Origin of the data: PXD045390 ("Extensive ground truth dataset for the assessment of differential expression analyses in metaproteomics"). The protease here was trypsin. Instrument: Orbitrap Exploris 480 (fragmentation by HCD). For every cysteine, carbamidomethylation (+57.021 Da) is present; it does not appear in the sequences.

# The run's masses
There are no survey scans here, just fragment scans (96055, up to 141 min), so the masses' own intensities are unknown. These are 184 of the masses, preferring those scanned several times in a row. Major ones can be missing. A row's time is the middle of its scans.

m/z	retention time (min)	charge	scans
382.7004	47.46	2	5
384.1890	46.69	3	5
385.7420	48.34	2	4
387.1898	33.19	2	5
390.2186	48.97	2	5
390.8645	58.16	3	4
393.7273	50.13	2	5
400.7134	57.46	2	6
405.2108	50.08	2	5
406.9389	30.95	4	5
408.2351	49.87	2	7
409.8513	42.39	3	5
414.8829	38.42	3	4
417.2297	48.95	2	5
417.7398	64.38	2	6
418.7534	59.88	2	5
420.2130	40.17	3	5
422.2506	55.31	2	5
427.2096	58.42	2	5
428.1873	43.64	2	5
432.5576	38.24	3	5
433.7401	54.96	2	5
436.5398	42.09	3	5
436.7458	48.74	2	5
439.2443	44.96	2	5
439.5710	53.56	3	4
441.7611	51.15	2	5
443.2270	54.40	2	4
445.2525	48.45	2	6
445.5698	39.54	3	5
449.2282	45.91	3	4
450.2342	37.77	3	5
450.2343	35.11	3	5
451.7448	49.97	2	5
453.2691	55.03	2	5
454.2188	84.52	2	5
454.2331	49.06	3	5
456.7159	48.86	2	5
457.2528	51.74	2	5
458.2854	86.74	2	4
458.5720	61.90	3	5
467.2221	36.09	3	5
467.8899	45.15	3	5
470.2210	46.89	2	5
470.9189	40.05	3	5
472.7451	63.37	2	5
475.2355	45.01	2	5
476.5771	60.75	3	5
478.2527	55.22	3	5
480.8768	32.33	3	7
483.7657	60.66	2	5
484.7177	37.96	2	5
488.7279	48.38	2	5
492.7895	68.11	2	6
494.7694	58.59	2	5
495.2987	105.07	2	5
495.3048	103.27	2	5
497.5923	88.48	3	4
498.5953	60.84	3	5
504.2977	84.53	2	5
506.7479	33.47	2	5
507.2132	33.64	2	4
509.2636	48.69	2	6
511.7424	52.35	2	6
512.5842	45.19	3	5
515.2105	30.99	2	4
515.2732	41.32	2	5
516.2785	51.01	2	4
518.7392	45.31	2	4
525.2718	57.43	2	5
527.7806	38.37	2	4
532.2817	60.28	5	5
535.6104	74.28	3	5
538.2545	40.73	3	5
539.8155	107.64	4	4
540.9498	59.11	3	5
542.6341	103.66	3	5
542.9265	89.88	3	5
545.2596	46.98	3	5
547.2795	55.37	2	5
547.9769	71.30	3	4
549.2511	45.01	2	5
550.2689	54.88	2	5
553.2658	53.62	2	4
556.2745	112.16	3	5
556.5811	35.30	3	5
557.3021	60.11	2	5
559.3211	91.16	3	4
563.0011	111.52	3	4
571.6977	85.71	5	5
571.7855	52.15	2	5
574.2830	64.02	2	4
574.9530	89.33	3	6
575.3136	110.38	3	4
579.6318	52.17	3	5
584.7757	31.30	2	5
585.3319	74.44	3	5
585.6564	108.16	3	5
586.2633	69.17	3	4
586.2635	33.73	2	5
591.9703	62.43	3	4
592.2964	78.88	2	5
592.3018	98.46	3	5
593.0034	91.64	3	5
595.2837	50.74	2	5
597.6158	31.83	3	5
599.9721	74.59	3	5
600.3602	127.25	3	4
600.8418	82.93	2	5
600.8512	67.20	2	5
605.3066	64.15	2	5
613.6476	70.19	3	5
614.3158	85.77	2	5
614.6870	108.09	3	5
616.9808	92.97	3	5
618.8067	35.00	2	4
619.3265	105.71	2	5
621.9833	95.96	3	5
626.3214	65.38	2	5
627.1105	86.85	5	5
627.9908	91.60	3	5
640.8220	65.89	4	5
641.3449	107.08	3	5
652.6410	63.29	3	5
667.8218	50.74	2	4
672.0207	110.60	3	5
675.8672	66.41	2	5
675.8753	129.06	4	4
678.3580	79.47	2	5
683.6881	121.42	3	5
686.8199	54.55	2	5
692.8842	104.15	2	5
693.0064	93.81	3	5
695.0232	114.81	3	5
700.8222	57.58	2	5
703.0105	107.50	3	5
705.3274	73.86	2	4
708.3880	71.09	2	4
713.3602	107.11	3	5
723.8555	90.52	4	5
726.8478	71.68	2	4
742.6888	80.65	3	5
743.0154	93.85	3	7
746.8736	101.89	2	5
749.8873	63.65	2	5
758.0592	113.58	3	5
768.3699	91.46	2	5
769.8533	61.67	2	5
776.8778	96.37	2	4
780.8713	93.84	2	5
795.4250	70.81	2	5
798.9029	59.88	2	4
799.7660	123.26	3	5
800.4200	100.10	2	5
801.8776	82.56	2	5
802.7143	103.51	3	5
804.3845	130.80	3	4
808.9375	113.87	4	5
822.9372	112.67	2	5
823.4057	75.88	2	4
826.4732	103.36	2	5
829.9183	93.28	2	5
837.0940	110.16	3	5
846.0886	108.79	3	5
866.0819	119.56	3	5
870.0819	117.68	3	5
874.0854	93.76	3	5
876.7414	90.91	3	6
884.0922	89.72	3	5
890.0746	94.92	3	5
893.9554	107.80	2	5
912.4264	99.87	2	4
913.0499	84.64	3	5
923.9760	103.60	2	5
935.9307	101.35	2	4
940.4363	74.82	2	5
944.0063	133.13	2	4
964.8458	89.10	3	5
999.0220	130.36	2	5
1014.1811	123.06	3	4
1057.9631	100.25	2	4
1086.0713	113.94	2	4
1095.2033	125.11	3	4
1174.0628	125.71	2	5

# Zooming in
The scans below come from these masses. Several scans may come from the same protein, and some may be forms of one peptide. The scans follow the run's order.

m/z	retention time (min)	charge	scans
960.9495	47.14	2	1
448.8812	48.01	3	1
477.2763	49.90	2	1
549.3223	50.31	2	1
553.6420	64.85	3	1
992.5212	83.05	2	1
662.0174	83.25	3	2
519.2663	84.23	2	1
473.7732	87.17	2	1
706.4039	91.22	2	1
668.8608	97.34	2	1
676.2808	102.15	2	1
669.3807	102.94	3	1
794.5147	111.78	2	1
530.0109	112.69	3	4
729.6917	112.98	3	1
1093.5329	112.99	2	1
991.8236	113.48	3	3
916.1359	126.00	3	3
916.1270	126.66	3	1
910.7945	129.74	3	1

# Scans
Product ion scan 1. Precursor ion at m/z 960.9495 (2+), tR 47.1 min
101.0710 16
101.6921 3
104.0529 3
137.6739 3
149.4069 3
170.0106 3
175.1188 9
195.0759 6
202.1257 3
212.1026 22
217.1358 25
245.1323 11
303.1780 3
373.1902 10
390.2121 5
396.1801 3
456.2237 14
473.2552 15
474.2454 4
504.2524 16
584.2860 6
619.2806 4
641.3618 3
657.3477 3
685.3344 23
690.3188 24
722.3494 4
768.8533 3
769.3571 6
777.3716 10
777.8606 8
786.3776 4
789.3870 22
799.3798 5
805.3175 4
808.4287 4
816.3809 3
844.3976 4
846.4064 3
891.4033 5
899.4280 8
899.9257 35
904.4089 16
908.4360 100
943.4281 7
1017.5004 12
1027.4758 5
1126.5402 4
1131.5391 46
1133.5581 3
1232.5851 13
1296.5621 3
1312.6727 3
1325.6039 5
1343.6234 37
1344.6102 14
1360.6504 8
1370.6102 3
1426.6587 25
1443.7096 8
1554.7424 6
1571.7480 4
Rank 1: no reliable match

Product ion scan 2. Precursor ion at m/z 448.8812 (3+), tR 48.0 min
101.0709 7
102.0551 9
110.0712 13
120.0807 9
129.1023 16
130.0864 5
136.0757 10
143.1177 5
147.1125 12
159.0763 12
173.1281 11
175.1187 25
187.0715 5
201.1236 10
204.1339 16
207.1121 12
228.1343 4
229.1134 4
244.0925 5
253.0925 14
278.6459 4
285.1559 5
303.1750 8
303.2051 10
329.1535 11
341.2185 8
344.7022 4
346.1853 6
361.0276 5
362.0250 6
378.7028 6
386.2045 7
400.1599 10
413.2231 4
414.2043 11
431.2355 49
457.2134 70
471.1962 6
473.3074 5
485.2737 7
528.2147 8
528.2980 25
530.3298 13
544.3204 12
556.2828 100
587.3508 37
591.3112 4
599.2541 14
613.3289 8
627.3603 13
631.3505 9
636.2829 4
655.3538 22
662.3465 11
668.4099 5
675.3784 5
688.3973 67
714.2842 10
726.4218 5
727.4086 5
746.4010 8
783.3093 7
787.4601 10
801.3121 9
Rank 1: DHFAGADSLQQR
Probability: 0.99
Protein: Lipase/esterase (RL1817, Q1MI98, Rhizobium johnstonii)
Marked peaks: y1 (175.1187), y2 (303.1750), y3 (431.2355), y4 (544.3204), y5 (631.3505), b2 (253.0925), b3 (400.1599), b4 (471.1962), b5 (528.2147), b6 (599.2541), b7 (714.2842), b8 (801.3121), y3-H2O (413.2231), y3-NH3 (414.2043), b8-H2O (783.3093), int(GAD) (244.0925), Q immonium (101.0709), H immonium (110.0712), F immonium (120.0807)
Probably mixed in: RGDQVVTGGGLVGK [z=3] - y1 (147.1125), y2 (204.1339), b3 (329.1535), b4 (457.2134), y5 (473.3074), y6 (530.3298), b5 (556.2828), y7 (587.3508), b6 (655.3538), y8 (688.3973), y9 (787.4601)

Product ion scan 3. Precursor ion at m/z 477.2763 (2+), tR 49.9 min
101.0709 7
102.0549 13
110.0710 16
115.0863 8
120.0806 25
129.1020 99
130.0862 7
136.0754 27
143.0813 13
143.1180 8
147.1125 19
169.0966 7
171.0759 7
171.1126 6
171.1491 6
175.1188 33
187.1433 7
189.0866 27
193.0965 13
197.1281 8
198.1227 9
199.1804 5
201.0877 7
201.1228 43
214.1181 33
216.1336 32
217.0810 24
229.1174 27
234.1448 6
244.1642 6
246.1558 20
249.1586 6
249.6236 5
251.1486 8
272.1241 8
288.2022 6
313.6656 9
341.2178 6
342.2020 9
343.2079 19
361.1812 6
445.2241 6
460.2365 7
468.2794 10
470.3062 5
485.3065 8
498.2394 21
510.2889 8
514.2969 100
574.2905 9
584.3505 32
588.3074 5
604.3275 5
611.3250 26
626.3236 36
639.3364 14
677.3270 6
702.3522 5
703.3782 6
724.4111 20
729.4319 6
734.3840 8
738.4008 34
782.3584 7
Rank 1: TIVEYSIK selected as M+1
Probability: 0.30
Alternative assignments: [-17.0265]-QLSKPIER (confidence 0.25)
More than one peptide fits the precursor and some of the fragments.
Marked peaks for the first candidate: y1 (147.1125), y4 (510.2889), y5 (639.3364), y6 (738.4008), y1-H2O (129.1020), y1-NH3 (130.0862), b2-H2O (197.1281), b5-H2O (588.3074), a2 (187.1433), E immonium (102.0549), Y immonium (136.0754)

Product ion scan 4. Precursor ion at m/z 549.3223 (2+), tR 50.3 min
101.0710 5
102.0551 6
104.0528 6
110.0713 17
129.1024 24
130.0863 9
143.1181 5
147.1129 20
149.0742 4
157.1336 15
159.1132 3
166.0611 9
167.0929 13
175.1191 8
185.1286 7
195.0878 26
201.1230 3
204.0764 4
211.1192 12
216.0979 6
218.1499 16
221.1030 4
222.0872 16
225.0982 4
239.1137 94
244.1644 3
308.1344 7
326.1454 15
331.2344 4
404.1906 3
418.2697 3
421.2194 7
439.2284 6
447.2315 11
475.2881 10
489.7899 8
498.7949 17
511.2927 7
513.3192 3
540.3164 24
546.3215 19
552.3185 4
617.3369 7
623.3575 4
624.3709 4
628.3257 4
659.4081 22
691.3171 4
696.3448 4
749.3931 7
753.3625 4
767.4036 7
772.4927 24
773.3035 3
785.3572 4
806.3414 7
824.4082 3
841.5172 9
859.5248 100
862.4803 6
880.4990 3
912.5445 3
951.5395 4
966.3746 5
Rank 1: THSLLAGSLAK
Probability: 0.99
Protein: Lipase/esterase (RL1817, Q1MI98, Rhizobium johnstonii)
Marked peaks: y1 (147.1129), y2 (218.1499), y3 (331.2344), y4 (418.2697), y5 (475.2881), y6 (546.3215), y7 (659.4081), y8 (772.4927), y9 (859.5248), y10^2 (498.7949), b2 (239.1137), b3 (326.1454), b4 (439.2284), b5 (552.3185), b6 (623.3575), b8 (767.4036), y1-H2O (129.1024), y1-NH3 (130.0863), y2-NH3 (201.1230), y9-H2O (841.5172), y10-H2O^2 (489.7899), b2-H2O (221.1030), b3-H2O (308.1344), b4-H2O (421.2194), b8-H2O (749.3931), b9-H2O (862.4803), a2 (211.1192), parent-H2O^2 (540.3164), int(LA-CO) (157.1336), int(LA) (185.1286), int(AGS) (216.0979), int(HS) (225.0982), H immonium (110.0713)

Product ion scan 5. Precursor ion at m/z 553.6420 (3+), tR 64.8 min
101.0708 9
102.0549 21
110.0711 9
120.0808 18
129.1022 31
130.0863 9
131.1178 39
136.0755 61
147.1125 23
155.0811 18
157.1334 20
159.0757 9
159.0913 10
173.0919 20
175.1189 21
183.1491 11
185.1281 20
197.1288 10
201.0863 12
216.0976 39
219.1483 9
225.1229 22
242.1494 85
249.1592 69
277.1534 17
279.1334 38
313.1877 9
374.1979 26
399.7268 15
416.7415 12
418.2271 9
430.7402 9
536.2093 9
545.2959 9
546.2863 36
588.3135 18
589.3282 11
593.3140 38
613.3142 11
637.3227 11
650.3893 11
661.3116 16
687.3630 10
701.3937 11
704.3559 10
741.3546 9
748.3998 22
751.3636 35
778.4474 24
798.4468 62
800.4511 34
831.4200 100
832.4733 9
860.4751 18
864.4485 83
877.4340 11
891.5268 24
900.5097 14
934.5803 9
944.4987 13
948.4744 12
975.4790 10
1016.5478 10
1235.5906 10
Rank 1: no reliable match

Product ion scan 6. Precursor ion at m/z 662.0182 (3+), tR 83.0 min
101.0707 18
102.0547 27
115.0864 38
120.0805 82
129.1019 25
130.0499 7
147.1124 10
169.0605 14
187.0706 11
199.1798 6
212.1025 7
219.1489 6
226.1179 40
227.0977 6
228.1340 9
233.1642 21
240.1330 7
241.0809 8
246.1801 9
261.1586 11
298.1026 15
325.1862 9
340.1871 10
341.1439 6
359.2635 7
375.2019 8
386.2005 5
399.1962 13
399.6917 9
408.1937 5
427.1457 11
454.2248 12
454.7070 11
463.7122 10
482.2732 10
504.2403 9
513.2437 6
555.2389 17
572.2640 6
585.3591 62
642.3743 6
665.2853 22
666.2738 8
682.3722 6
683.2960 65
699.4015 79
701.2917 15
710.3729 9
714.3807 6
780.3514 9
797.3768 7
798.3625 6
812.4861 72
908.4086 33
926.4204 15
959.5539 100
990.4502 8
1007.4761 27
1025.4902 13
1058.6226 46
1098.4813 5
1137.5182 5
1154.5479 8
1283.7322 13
Rank 1: EGEEKQPQVFINPEIVK
Probability: 0.99
Protein: Peptide deformylase (def, Q1MM81, Rhizobium johnstonii)
Marked peaks: y1 (147.1124), y2 (246.1801), y3 (359.2635), y5 (585.3591), y6 (699.4015), y7 (812.4861), y8 (959.5539), y9 (1058.6226), y11 (1283.7322), y11^2 (642.3743), b2 (187.0706), b7 (798.3625), b8 (926.4204), b8^2 (463.7122), b9 (1025.4902), b9^2 (513.2437), y1-H2O (129.1019), y6-NH3 (682.3722), b2-H2O (169.0605), b3-H2O (298.1026), b4-H2O (427.1457), b5-H2O (555.2389), b6-H2O (683.2960), b7-H2O (780.3514), b8-H2O (908.4086), b8-H2O^2 (454.7070), b9-H2O (1007.4761), b9-H2O^2 (504.2403), b10-H2O (1154.5479), a1 (102.0547), int(NP) (212.1025), int(QP) (226.1179), int(QV) (228.1340), int(FI-CO) (233.1642), int(FI) (261.1586), int(PQV) (325.1862), int(PEI) (340.1871), int(NPE) (341.1439), int(QVF) (375.2019), int(EKQ) (386.2005), int(INPE) (454.2248), int(KQPQ) (482.2732), Q immonium (101.0707), F immonium (120.0805)

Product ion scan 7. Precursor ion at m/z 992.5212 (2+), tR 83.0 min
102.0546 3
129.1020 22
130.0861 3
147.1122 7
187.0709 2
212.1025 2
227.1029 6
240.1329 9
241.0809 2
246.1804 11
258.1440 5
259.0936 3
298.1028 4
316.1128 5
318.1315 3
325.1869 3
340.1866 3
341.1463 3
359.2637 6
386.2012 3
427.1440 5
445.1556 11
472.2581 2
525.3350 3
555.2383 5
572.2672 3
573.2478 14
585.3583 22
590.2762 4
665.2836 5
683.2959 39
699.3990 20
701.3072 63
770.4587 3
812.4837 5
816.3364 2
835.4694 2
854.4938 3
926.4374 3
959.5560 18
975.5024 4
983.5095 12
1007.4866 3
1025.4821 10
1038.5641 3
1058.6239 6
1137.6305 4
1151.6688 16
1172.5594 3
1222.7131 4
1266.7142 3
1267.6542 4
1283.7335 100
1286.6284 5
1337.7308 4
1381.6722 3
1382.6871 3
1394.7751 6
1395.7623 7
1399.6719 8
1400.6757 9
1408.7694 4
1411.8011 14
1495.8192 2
The same neutral mass as scan 6, at another charge and at about the same time. Recurring here: scan 6's y2, y3, y5, y6, y7, y8, y9 and y11.
Rank 1: EGEEKQPQVFINPEIVK
Probability: 0.99
Protein: Peptide deformylase (def, Q1MM81, Rhizobium johnstonii)
Marked peaks: y1 (147.1122), y2 (246.1804), y3 (359.2637), y5 (585.3583), y6 (699.3990), y7 (812.4837), y8 (959.5560), y9 (1058.6239), y11 (1283.7335), y12 (1411.8011), b2 (187.0709), b3 (316.1128), b4 (445.1556), b5 (573.2478), b6 (701.3072), b9 (1025.4821), b10 (1172.5594), b12 (1399.6719), y1-H2O (129.1020), y1-NH3 (130.0861), y11-NH3 (1266.7142), y12-NH3 (1394.7751), b3-H2O (298.1028), b4-H2O (427.1440), b5-H2O (555.2383), b6-H2O (683.2959), b9-H2O (1007.4866), b12-H2O (1381.6722), a1 (102.0546), parent-H2O^2 (983.5095), int(NP) (212.1025), int(PE) (227.1029), int(EK-H2O) (240.1329), int(EE-H2O) (241.0809), int(EK) (258.1440), int(EE) (259.0936), int(PQV) (325.1869), int(PEI) (340.1866), int(NPE) (341.1463), int(EKQ) (386.2012), b12-H2O+i (1382.6871), b12+i (1400.6757)

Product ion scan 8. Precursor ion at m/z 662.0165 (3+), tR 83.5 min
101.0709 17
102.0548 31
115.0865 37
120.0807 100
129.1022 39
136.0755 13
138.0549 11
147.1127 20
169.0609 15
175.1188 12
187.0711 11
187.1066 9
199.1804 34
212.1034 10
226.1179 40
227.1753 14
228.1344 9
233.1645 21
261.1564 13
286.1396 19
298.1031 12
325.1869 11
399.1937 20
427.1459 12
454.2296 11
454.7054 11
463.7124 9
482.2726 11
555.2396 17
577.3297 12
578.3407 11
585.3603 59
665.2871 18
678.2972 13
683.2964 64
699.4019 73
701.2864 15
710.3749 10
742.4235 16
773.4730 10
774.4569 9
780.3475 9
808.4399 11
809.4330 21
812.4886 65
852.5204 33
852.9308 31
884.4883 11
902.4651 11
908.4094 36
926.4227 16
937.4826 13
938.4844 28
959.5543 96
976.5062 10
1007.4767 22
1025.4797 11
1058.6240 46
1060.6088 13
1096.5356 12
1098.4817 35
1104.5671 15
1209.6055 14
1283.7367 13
Same neutral mass as scan 7, in a different charge state and at about the same time. Shared peaks include scan 7's b9, y1, y5, y6, y7, y8, y9 and y11.
Rank 1: EGEEKQPQVFINPEIVK
Probability: 0.99
Protein: Peptide deformylase (def, Q1MM81, Rhizobium johnstonii)
Marked peaks: y1 (147.1127), y5 (585.3603), y6 (699.4019), y7 (812.4886), y8 (959.5543), y9 (1058.6240), y11 (1283.7367), b2 (187.0711), b8 (926.4227), b8^2 (463.7124), b9 (1025.4797), y1-H2O (129.1022), b2-H2O (169.0609), b3-H2O (298.1031), b4-H2O (427.1459), b5-H2O (555.2396), b6-H2O (683.2964), b7-H2O (780.3475), b8-H2O (908.4094), b8-H2O^2 (454.7054), b9-H2O (1007.4767), a1 (102.0548), int(NP) (212.1034), int(QP) (226.1179), int(QV) (228.1344), int(PQV) (325.1869), int(INPE) (454.2296), int(KQPQ) (482.2726), Q immonium (101.0709), F immonium (120.0807)

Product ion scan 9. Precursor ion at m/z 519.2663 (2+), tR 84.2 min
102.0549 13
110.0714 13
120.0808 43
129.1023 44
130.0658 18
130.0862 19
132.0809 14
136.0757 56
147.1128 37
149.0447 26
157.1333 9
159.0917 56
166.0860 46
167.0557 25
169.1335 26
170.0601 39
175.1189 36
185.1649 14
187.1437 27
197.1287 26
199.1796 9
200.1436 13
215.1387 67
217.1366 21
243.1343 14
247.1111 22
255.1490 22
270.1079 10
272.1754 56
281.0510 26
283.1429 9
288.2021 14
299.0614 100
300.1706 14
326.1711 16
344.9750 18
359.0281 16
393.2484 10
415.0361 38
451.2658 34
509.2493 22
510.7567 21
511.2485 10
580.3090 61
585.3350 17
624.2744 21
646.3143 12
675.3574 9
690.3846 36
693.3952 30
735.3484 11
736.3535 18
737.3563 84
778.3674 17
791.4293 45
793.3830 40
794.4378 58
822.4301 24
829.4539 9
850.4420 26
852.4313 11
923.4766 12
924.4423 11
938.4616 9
Rank 1: WLLDNGYR selected as M+1
Probability: 0.90
Protein: Lipase/esterase (RL1817, Q1MI98, Rhizobium johnstonii)
Marked peaks: y1 (175.1189), y4 (509.2493), y5 (624.2744), y6 (737.3563), y7 (850.4420), b2 (300.1706), a2 (272.1754), Y immonium (136.0757), W immonium (159.0917)

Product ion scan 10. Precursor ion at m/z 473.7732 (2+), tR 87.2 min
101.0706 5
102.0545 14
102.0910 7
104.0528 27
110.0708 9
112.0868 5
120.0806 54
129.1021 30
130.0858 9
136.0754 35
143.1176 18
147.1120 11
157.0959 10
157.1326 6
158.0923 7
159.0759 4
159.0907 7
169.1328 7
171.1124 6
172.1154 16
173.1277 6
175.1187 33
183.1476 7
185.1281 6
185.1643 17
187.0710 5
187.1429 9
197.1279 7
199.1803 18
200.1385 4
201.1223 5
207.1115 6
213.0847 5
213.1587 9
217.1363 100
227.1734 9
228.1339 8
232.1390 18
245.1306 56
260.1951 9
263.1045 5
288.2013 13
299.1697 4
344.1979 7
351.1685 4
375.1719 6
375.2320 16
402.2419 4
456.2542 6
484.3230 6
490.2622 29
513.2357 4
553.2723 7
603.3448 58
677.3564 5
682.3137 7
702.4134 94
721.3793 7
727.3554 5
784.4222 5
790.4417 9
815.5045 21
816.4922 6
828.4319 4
Rank 1: MLVIDISR
Probability: 0.99
Protein: Peptide deformylase (def, Q1MM81, Rhizobium johnstonii)
Marked peaks: y1 (175.1187), y3 (375.2320), y4 (490.2622), y5 (603.3448), y6 (702.4134), y7 (815.5045), b2 (245.1306), b3 (344.1979), y1-NH3 (158.0923), a2 (217.1363), int(IS-CO) (173.1277), int(LV-CO) (185.1643), int(IS) (201.1223), int(LV) (213.1587), M immonium (104.0528), R-NH3 immonium (112.0868)

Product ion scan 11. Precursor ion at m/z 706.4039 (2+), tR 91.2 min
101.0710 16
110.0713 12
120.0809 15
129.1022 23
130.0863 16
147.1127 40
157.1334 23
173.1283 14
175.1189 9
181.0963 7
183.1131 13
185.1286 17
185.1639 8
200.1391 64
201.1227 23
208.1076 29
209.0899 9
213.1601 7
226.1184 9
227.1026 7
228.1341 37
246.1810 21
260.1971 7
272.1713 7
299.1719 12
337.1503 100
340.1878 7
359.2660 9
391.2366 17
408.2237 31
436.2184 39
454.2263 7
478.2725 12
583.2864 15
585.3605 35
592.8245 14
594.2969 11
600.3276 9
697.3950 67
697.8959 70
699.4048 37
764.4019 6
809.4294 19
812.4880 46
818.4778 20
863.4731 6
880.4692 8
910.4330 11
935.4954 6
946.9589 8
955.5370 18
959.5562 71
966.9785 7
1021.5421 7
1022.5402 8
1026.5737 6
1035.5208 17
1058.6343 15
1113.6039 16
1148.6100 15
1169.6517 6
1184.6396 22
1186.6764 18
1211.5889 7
Against scan 8, the neutral mass is about 572.23 Da lighter. Shared peaks include scan 8's y1, y5, y6, y7, y8 and y9.
Rank 1: QPQVFINPEIVK
Probability: 0.99
Protein: Peptide deformylase (def, Q1MM81, Rhizobium johnstonii)
Marked peaks: y1 (147.1127), y2 (246.1810), y3 (359.2660), y5 (585.3605), y6 (699.4048), y7 (812.4880), y8 (959.5562), y9 (1058.6343), y10 (1186.6764), b2 (226.1184), y1-H2O (129.1022), y1-NH3 (130.0863), y10-NH3 (1169.6517), b2-H2O (208.1076), b2-NH3 (209.0899), b3-NH3 (337.1503), b4-NH3 (436.2184), b5-NH3 (583.2864), b7-H2O (809.4294), b9-H2O (1035.5208), b10-H2O (1148.6100), a1 (101.0710), parent-H2O^2 (697.3950), int(IV-CO) (185.1639), int(QV-CO) (200.1391), int(IV) (213.1601), int(PE) (227.1026), int(QV) (228.1341), int(PEI) (340.1878), int(INPE) (454.2263), F immonium (120.0809), parent-H2O^2+i (697.8959)

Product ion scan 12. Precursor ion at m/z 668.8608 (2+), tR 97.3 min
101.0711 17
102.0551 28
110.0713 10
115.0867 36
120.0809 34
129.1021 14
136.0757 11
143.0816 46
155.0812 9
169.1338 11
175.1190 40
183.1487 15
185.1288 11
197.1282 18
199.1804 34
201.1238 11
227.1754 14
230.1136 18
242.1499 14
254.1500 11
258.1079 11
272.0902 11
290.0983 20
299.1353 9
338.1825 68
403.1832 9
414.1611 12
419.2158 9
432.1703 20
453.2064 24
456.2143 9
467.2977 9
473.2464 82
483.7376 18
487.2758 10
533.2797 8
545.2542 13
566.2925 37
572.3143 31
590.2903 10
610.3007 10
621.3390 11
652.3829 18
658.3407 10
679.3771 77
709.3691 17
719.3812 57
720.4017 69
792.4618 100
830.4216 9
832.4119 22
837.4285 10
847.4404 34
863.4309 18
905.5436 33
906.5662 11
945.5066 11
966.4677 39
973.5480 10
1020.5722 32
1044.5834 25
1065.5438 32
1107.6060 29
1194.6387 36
Rank 1: AASSDILLIDYR
Probability: 0.99
Protein: Lipase/esterase (RL1817, Q1MI98, Rhizobium johnstonii)
Marked peaks: y1 (175.1190), y2 (338.1825), y3 (453.2064), y4 (566.2925), y5 (679.3771), y6 (792.4618), y7 (905.5436), y8 (1020.5722), y9 (1107.6060), y10 (1194.6387), b2 (143.0816), b3 (230.1136), b5 (432.1703), b6 (545.2542), b7 (658.3407), b4-H2O (299.1353), b5-H2O (414.1611), a2 (115.0867), int(SSD-H2O) (272.0902), int(SSD) (290.0983), int(SSDI) (403.1832), Y immonium (136.0757)
Probably mixed in: ILHEAGVPVGALQFVPGSGR [z=3] - b2 (227.1754), y5 (473.2464), y6 (572.3143), b6 (621.3390), y7 (719.3812), b7 (720.4017), y8 (847.4404), b10 (973.5480), b11 (1044.5834)

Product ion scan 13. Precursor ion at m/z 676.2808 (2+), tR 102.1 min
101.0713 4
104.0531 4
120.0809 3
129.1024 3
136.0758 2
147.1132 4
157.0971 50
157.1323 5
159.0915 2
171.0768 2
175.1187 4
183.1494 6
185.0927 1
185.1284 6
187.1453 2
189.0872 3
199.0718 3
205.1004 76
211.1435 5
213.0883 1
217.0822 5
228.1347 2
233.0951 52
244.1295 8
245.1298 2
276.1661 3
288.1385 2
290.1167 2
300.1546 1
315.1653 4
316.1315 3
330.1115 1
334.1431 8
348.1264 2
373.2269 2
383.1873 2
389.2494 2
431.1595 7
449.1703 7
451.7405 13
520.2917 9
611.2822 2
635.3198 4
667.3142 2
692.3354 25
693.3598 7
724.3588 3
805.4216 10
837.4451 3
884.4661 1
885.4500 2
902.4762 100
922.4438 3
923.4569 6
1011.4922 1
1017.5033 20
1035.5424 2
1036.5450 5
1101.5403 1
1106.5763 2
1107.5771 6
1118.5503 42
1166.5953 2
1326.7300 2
Rank 1: no peptide assigned
Part of the spectrum fits: TMTDPLGDMLTR [z=2] - y1 (175.1187), b2 (233.0951), y2 (276.1661), b3 (334.1431), y3 (389.2494), b4 (449.1703), y4 (520.2917), y5 (635.3198), y6 (692.3354), y7 (805.4216), y8 (902.4762), y9 (1017.5033), y10 (1118.5503)

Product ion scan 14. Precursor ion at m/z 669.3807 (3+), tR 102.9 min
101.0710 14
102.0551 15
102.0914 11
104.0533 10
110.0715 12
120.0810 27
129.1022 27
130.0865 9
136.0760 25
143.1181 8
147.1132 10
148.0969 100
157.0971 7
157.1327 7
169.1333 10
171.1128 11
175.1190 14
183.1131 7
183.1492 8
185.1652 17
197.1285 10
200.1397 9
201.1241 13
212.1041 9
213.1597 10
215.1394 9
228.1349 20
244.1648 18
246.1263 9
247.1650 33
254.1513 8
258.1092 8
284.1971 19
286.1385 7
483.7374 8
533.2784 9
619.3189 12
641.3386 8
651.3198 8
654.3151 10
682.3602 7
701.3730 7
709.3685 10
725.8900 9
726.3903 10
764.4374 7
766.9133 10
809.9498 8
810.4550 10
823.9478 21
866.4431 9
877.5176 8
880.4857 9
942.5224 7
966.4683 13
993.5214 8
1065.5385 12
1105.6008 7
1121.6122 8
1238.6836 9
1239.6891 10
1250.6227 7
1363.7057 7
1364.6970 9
Rank 1: unassigned

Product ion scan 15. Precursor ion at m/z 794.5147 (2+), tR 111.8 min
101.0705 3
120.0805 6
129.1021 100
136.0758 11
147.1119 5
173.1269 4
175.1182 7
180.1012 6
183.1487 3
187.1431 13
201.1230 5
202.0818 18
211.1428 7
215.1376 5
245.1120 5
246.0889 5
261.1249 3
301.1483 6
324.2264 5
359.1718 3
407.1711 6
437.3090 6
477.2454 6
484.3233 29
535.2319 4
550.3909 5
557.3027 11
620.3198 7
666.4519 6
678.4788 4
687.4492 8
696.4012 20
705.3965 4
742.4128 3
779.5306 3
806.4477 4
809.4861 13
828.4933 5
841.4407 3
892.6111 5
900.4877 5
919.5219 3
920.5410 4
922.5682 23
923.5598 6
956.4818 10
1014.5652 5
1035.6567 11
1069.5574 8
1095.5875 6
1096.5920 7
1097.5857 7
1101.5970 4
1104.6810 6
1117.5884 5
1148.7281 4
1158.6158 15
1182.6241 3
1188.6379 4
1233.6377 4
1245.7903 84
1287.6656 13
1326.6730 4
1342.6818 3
Rank 1: TIKPLIILPDPVLR
Probability: 0.99
Protein: Peptide deformylase (def, Q1MM81, Rhizobium johnstonii)
Marked peaks: y1 (175.1182), y4 (484.3233), y6 (696.4012), y7 (809.4861), y8 (922.5682), y9 (1035.6567), y10 (1148.7281), y11 (1245.7903), y12^2 (687.4492), b2 (215.1376), b6 (666.4519), b7 (779.5306), b8 (892.6111), b10 (1104.6810), a2 (187.1431), int(PLI) (324.2264), int(PLII) (437.3090), int(PLIIL) (550.3909)
Probably mixed in: VFCLIDNGIPDGIR [z=2] - b3 (407.1711), y5 (557.3027), y9 (956.4818), y10 (1069.5574), y12 (1342.6818)

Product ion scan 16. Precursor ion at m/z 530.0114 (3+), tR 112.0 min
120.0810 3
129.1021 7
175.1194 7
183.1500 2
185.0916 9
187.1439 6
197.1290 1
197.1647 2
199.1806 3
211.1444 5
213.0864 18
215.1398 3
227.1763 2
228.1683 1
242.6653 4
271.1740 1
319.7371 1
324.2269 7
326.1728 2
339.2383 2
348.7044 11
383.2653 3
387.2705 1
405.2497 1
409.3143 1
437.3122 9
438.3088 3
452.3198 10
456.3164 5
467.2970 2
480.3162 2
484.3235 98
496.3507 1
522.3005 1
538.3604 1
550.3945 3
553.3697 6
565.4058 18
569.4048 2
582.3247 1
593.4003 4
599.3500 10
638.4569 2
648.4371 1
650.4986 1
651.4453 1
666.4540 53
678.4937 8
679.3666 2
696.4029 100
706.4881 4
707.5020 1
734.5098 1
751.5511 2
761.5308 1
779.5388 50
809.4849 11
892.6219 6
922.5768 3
Same neutral mass as scan 15, at another charge and at about the same time. The peaks in common include that scan's b6, b7, b8, y1, y4, y6, y7 and y8.
Rank 1: TIKPLIILPDPVLR
Probability: 0.98
Protein: Peptide deformylase (def, Q1MM81, Rhizobium johnstonii)
Marked peaks: y1 (175.1194), y3 (387.2705), y4 (484.3235), y4^2 (242.6653), y5 (599.3500), y6 (696.4029), y6^2 (348.7044), y7 (809.4849), y7^2 (405.2497), y8 (922.5768), b2 (215.1398), b5 (553.3697), b6 (666.4540), b7 (779.5388), b8 (892.6219), y2-NH3 (271.1740), y4-NH3 (467.2970), y5-NH3 (582.3247), b2-H2O (197.1290), b6-H2O (648.4371), b7-H2O (761.5308), a2 (187.1439), a6 (638.4569), int(PL-CO) (183.1500), int(PD-CO) (185.0916), int(LI-CO) (199.1806), int(PL) (211.1444), int(PD) (213.0864), int(LI) (227.1763), int(PLI) (324.2269), int(LPD) (326.1728), int(IKP) (339.2383), int(PLII) (437.3122), int(IKPL) (452.3198), int(PLIIL) (550.3945)

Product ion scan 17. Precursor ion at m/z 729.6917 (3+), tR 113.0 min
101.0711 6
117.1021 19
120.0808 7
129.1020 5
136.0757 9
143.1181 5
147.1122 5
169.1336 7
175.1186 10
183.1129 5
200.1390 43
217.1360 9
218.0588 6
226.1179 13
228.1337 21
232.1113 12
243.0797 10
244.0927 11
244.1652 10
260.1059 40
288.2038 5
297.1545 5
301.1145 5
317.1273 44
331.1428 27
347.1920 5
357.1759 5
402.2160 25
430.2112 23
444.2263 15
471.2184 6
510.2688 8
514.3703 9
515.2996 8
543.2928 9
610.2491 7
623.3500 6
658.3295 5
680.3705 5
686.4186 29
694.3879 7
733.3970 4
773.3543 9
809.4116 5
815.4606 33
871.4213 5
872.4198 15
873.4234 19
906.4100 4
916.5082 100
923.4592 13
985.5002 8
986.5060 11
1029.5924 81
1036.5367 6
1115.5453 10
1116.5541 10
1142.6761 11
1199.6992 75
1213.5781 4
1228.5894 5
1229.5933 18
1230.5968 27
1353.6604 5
Rank 1: LMPEYGYPAQINDALTAYR selected as M+1
Probability: 0.90
Protein: Lipase/esterase (RL1817, Q1MI98, Rhizobium johnstonii)
Marked peaks: y1 (175.1186), y4 (510.2688), y5 (623.3500), y6 (694.3879), y7 (809.4116), y8 (923.4592), y9 (1036.5367), b4 (471.2184), y12-NH3^2 (658.3295), a2 (217.1360), Q immonium (101.0711), Y immonium (136.0757)

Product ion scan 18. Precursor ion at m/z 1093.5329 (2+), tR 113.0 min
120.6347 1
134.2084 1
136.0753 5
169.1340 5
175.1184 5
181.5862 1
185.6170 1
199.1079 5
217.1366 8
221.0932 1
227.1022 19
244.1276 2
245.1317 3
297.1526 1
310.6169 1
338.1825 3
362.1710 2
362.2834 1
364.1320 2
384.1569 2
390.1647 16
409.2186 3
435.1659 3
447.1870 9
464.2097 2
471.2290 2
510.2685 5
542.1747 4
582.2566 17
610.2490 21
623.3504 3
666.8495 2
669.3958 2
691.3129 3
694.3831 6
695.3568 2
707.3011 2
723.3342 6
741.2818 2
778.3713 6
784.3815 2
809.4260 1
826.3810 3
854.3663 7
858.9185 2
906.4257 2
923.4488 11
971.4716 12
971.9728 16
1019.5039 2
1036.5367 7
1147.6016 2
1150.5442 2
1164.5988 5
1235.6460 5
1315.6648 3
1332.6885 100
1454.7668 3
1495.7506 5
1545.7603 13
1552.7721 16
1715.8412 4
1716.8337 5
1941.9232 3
Rank 1: LMPEYGYPAQINDALTAYR
Probability: 0.99
Protein: Lipase/esterase (RL1817, Q1MI98, Rhizobium johnstonii)
Marked peaks: y1 (175.1184), y2 (338.1825), y3 (409.2186), y4 (510.2685), y5 (623.3504), y6 (694.3831), y7 (809.4260), y8 (923.4488), y9 (1036.5367), y10 (1164.5988), y11 (1235.6460), y12 (1332.6885), y12^2 (666.8495), y13 (1495.7506), y14 (1552.7721), y15 (1715.8412), y17 (1941.9232), y17^2 (971.4716), b2 (245.1317), b4 (471.2290), b6 (691.3129), b7 (854.3663), y8-NH3 (906.4257), y9-NH3 (1019.5039), y12-NH3 (1315.6648), a2 (217.1366), a7 (826.3810), int(PE-CO) (199.1079), int(YG) (221.0932), int(PE) (227.1022), int(YGY) (384.1569), int(PEY) (390.1647), int(PEYG) (447.1870), int(PEYGY) (610.2490), int(PEYGYP) (707.3011), Y immonium (136.0753), y17^2+i (971.9728), y15+i (1716.8337)

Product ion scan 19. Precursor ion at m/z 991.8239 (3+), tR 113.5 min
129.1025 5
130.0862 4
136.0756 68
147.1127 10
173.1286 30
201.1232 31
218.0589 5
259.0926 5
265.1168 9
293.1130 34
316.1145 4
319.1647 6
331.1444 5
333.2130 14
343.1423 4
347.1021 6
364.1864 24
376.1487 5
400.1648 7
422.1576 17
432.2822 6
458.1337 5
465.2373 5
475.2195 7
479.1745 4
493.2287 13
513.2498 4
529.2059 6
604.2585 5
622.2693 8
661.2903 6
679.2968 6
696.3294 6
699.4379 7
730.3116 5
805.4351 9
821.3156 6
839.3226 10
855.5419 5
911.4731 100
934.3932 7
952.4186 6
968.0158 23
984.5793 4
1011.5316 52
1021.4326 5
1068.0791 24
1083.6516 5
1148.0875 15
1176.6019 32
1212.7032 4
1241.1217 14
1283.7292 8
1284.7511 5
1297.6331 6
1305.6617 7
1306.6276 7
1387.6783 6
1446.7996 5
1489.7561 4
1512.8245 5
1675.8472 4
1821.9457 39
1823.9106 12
Rank 1: SLYEEGCLSIPDYYAEVERPAVVSVK
Probability: 0.99
Protein: Peptide deformylase (def, Q1MM81, Rhizobium johnstonii)
Marked peaks: y1 (147.1127), y3 (333.2130), y4 (432.2822), y7 (699.4379), y8 (855.5419), y9 (984.5793), y10 (1083.6516), y11 (1212.7032), y12 (1283.7292), y13 (1446.7996), y14^2 (805.4351), y16 (1821.9457), y16^2 (911.4731), y17^2 (968.0158), y18^2 (1011.5316), y19^2 (1068.0791), y20^2 (1148.0875), y21^2 (1176.6019), y22^2 (1241.1217), b2 (201.1232), b3 (364.1864), b4 (493.2287), b5 (622.2693), b6 (679.2968), b7 (839.3226), b8 (952.4186), y1-H2O (129.1025), y1-NH3 (130.0862), b4-H2O (475.2195), b5-H2O (604.2585), b6-H2O (661.2903), b7-H2O (821.3156), b8-H2O (934.3932), b9-H2O (1021.4326), a2 (173.1286), a4 (465.2373), int(GC) (218.0589), int(EE) (259.0926), int(YE-CO) (265.1168), int(YE) (293.1130), int(EEG) (316.1145), int(GCL) (331.1444), int(EGC) (347.1021), int(PDY) (376.1487), int(YEE) (422.1576), int(YEEG) (479.1745), Y immonium (136.0756)

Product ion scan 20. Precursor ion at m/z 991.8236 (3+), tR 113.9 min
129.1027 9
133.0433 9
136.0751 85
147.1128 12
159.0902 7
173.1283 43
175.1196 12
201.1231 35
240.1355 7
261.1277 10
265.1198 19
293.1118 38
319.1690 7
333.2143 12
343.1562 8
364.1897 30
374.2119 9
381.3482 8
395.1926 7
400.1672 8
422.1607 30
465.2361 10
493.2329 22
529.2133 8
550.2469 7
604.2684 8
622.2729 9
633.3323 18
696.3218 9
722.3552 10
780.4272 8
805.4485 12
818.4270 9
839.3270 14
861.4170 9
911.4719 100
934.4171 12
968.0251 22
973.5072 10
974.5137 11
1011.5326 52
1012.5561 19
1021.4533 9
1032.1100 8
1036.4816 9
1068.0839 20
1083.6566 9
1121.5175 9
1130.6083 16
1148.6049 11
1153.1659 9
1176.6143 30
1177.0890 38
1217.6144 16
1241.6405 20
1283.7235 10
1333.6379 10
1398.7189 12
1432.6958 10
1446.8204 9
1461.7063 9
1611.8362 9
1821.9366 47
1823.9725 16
Same precursor as scan 19 and at about the same time. Recurring here: that scan's y13, y14^2, y16, y16^2, y17^2, y18^2, y19^2 and y21^2.
Rank 1: SLYEEGCLSIPDYYAEVERPAVVSVK
Probability: 0.99
Protein: Peptide deformylase (def, Q1MM81, Rhizobium johnstonii)
Marked peaks: y1 (147.1128), y3 (333.2143), y10 (1083.6566), y12 (1283.7235), y13 (1446.8204), y14^2 (805.4485), y16 (1821.9366), y16^2 (911.4719), y17^2 (968.0251), y18^2 (1011.5326), y19^2 (1068.0839), y21^2 (1176.6143), b2 (201.1231), b3 (364.1897), b4 (493.2329), b5 (622.2729), b7 (839.3270), y1-H2O (129.1027), b5-H2O (604.2684), a2 (173.1283), a4 (465.2361), int(YE-CO) (265.1198), int(YE) (293.1118), int(YEE) (422.1607), C(cam) immonium (133.0433), Y immonium (136.0751)

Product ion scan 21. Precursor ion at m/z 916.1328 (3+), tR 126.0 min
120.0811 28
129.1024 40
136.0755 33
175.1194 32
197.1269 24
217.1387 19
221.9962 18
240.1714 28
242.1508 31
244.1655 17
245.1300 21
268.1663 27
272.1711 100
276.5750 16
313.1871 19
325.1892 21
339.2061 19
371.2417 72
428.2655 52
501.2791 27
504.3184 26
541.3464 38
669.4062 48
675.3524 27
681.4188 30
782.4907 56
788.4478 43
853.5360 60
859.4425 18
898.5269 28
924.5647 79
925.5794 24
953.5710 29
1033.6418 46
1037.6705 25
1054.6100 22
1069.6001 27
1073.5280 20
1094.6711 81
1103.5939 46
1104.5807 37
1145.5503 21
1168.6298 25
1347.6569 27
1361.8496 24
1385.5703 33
Rank 1: LADDM[+15.9949]LETMYDAPGIGLAAIQIGVPR
Probability: 0.50
Alternative assignments: LADDMLETM[+15.9949]YDAPGIGLAAIQIGVPR (confidence 0.40)
Too few site-determining ions to place the modification firmly.
Protein: Peptide deformylase (def, Q1MM81, Rhizobium johnstonii)
Marked peaks for the first candidate: y1 (175.1194), y2 (272.1711), y3 (371.2417), y4 (428.2655), y5 (541.3464), y6 (669.4062), y7 (782.4907), y8 (853.5360), y9 (924.5647), y11 (1094.6711), y14^2 (681.4188), b12 (1385.5703), int(VP) (197.1269), int(IQ) (242.1508), int(PGI) (268.1663), int(AIQ) (313.1871), int(PGIG) (325.1892), int(APGI) (339.2061), Y immonium (136.0755)

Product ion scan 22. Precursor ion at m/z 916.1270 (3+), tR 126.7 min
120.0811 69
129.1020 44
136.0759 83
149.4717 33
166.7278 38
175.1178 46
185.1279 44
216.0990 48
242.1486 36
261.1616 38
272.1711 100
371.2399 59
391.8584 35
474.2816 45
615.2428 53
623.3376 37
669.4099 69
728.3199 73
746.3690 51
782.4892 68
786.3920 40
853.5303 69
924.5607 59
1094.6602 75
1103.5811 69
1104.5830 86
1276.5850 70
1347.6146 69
Rank 1: LADDM[+15.9949]LETMYDAPGIGLAAIQIGVPR
Probability: 0.50
Alternative assignments: LADDMLETM[+15.9949]YDAPGIGLAAIQIGVPR (confidence 0.40)
Too few site-determining ions to place the modification firmly.
Protein: Peptide deformylase (def, Q1MM81, Rhizobium johnstonii)
Marked peaks for the first candidate: y1 (175.1178), y2 (272.1711), y3 (371.2399), y6 (669.4099), y7 (782.4892), y8 (853.5303), y9 (924.5607), y11 (1094.6602), b2 (185.1279), int(IQ) (242.1486), Y immonium (136.0759)

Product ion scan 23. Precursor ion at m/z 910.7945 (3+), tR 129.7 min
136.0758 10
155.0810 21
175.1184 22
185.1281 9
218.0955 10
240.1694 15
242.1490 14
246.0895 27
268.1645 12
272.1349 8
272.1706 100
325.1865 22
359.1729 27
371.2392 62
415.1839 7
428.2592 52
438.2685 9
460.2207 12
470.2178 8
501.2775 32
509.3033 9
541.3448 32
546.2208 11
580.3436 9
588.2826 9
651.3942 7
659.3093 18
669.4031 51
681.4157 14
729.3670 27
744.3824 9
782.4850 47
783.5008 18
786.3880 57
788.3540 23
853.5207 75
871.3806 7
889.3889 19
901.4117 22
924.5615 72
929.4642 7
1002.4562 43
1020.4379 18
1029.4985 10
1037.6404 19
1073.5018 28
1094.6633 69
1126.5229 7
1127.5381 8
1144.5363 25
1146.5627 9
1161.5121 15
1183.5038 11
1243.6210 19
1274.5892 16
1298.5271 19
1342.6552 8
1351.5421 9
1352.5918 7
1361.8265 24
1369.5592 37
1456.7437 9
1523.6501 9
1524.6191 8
Rank 1: LADDMLETMYDAPGIGLAAIQIGVPR
Probability: 0.99
Protein: Peptide deformylase (def, Q1MM81, Rhizobium johnstonii)
Marked peaks: y1 (175.1184), y2 (272.1706), y3 (371.2392), y4 (428.2592), y5 (541.3448), y6 (669.4031), y7 (782.4850), y8 (853.5207), y9 (924.5615), y10 (1037.6404), y11 (1094.6633), y14 (1361.8265), y14^2 (681.4157), b2 (185.1281), b4 (415.1839), b5 (546.2208), b6 (659.3093), b7 (788.3540), b8 (889.3889), b9 (1020.4379), b10 (1183.5038), b11 (1298.5271), b12 (1369.5592), b14 (1523.6501), b8-H2O (871.3806), b12-H2O (1351.5421), int(PG) (155.0810), int(IQ) (242.1490), int(PGI) (268.1645), int(PGIG) (325.1865), int(PGIGL) (438.2685), Y immonium (136.0758)
Probably mixed in: NMITGAAQMDGAILVVAATDGPMPQTR [z=3] - b2 (246.0895), b3 (359.1729), b4 (460.2207), y4 (501.2775), b6 (588.2826), y6 (729.3670), y7 (786.3880), y8 (901.4117), y10 (1073.5018), y11 (1144.5363), b13 (1274.5892)

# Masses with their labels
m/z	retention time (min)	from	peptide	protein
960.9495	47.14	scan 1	not assigned	-
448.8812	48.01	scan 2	DHFAGADSLQQR	Lipase/esterase (Q1MI98)
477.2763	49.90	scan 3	TIVEYSIK selected as M+1 (only a guess)	-
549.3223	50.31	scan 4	THSLLAGSLAK	Lipase/esterase (Q1MI98)
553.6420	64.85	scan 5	not assigned	-
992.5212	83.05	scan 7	EGEEKQPQVFINPEIVK	def
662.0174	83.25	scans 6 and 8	EGEEKQPQVFINPEIVK	def
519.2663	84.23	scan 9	WLLDNGYR selected as M+1	Lipase/esterase (Q1MI98)
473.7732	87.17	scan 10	MLVIDISR	def
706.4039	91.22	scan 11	QPQVFINPEIVK	def
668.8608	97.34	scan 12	AASSDILLIDYR	Lipase/esterase (Q1MI98)
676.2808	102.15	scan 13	not assigned	-
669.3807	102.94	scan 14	not assigned	-
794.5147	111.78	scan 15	TIKPLIILPDPVLR	def
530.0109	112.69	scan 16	TIKPLIILPDPVLR	def
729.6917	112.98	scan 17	LMPEYGYPAQINDALTAYR selected as M+1	Lipase/esterase (Q1MI98)
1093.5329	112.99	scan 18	LMPEYGYPAQINDALTAYR	Lipase/esterase (Q1MI98)
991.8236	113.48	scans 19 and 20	SLYEEGCLSIPDYYAEVERPAVVSVK	def
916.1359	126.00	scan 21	LADDM[+15.9949]LETMYDAPGIGLAAIQIGVPR (site uncertain)	def
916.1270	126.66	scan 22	LADDM[+15.9949]LETMYDAPGIGLAAIQIGVPR (site uncertain)	def
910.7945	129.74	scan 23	LADDMLETMYDAPGIGLAAIQIGVPR	def

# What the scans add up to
- Scans 2, 4, 9, 12, 17 and 18: 5 peptides of Lipase/esterase (RL1817, Q1MI98, Rhizobium johnstonii). These scans cover residues 32-43 and 104-153 of its 320 residues.
- Scans 6, 7, 8, 10, 11, 15, 16, 19, 20, 21, 22 and 23: 6 peptides of Peptide deformylase (def, Q1MM81, Rhizobium johnstonii). These scans cover residues 2-15, 31-56, 58-82 and 88-113 of its 171 residues.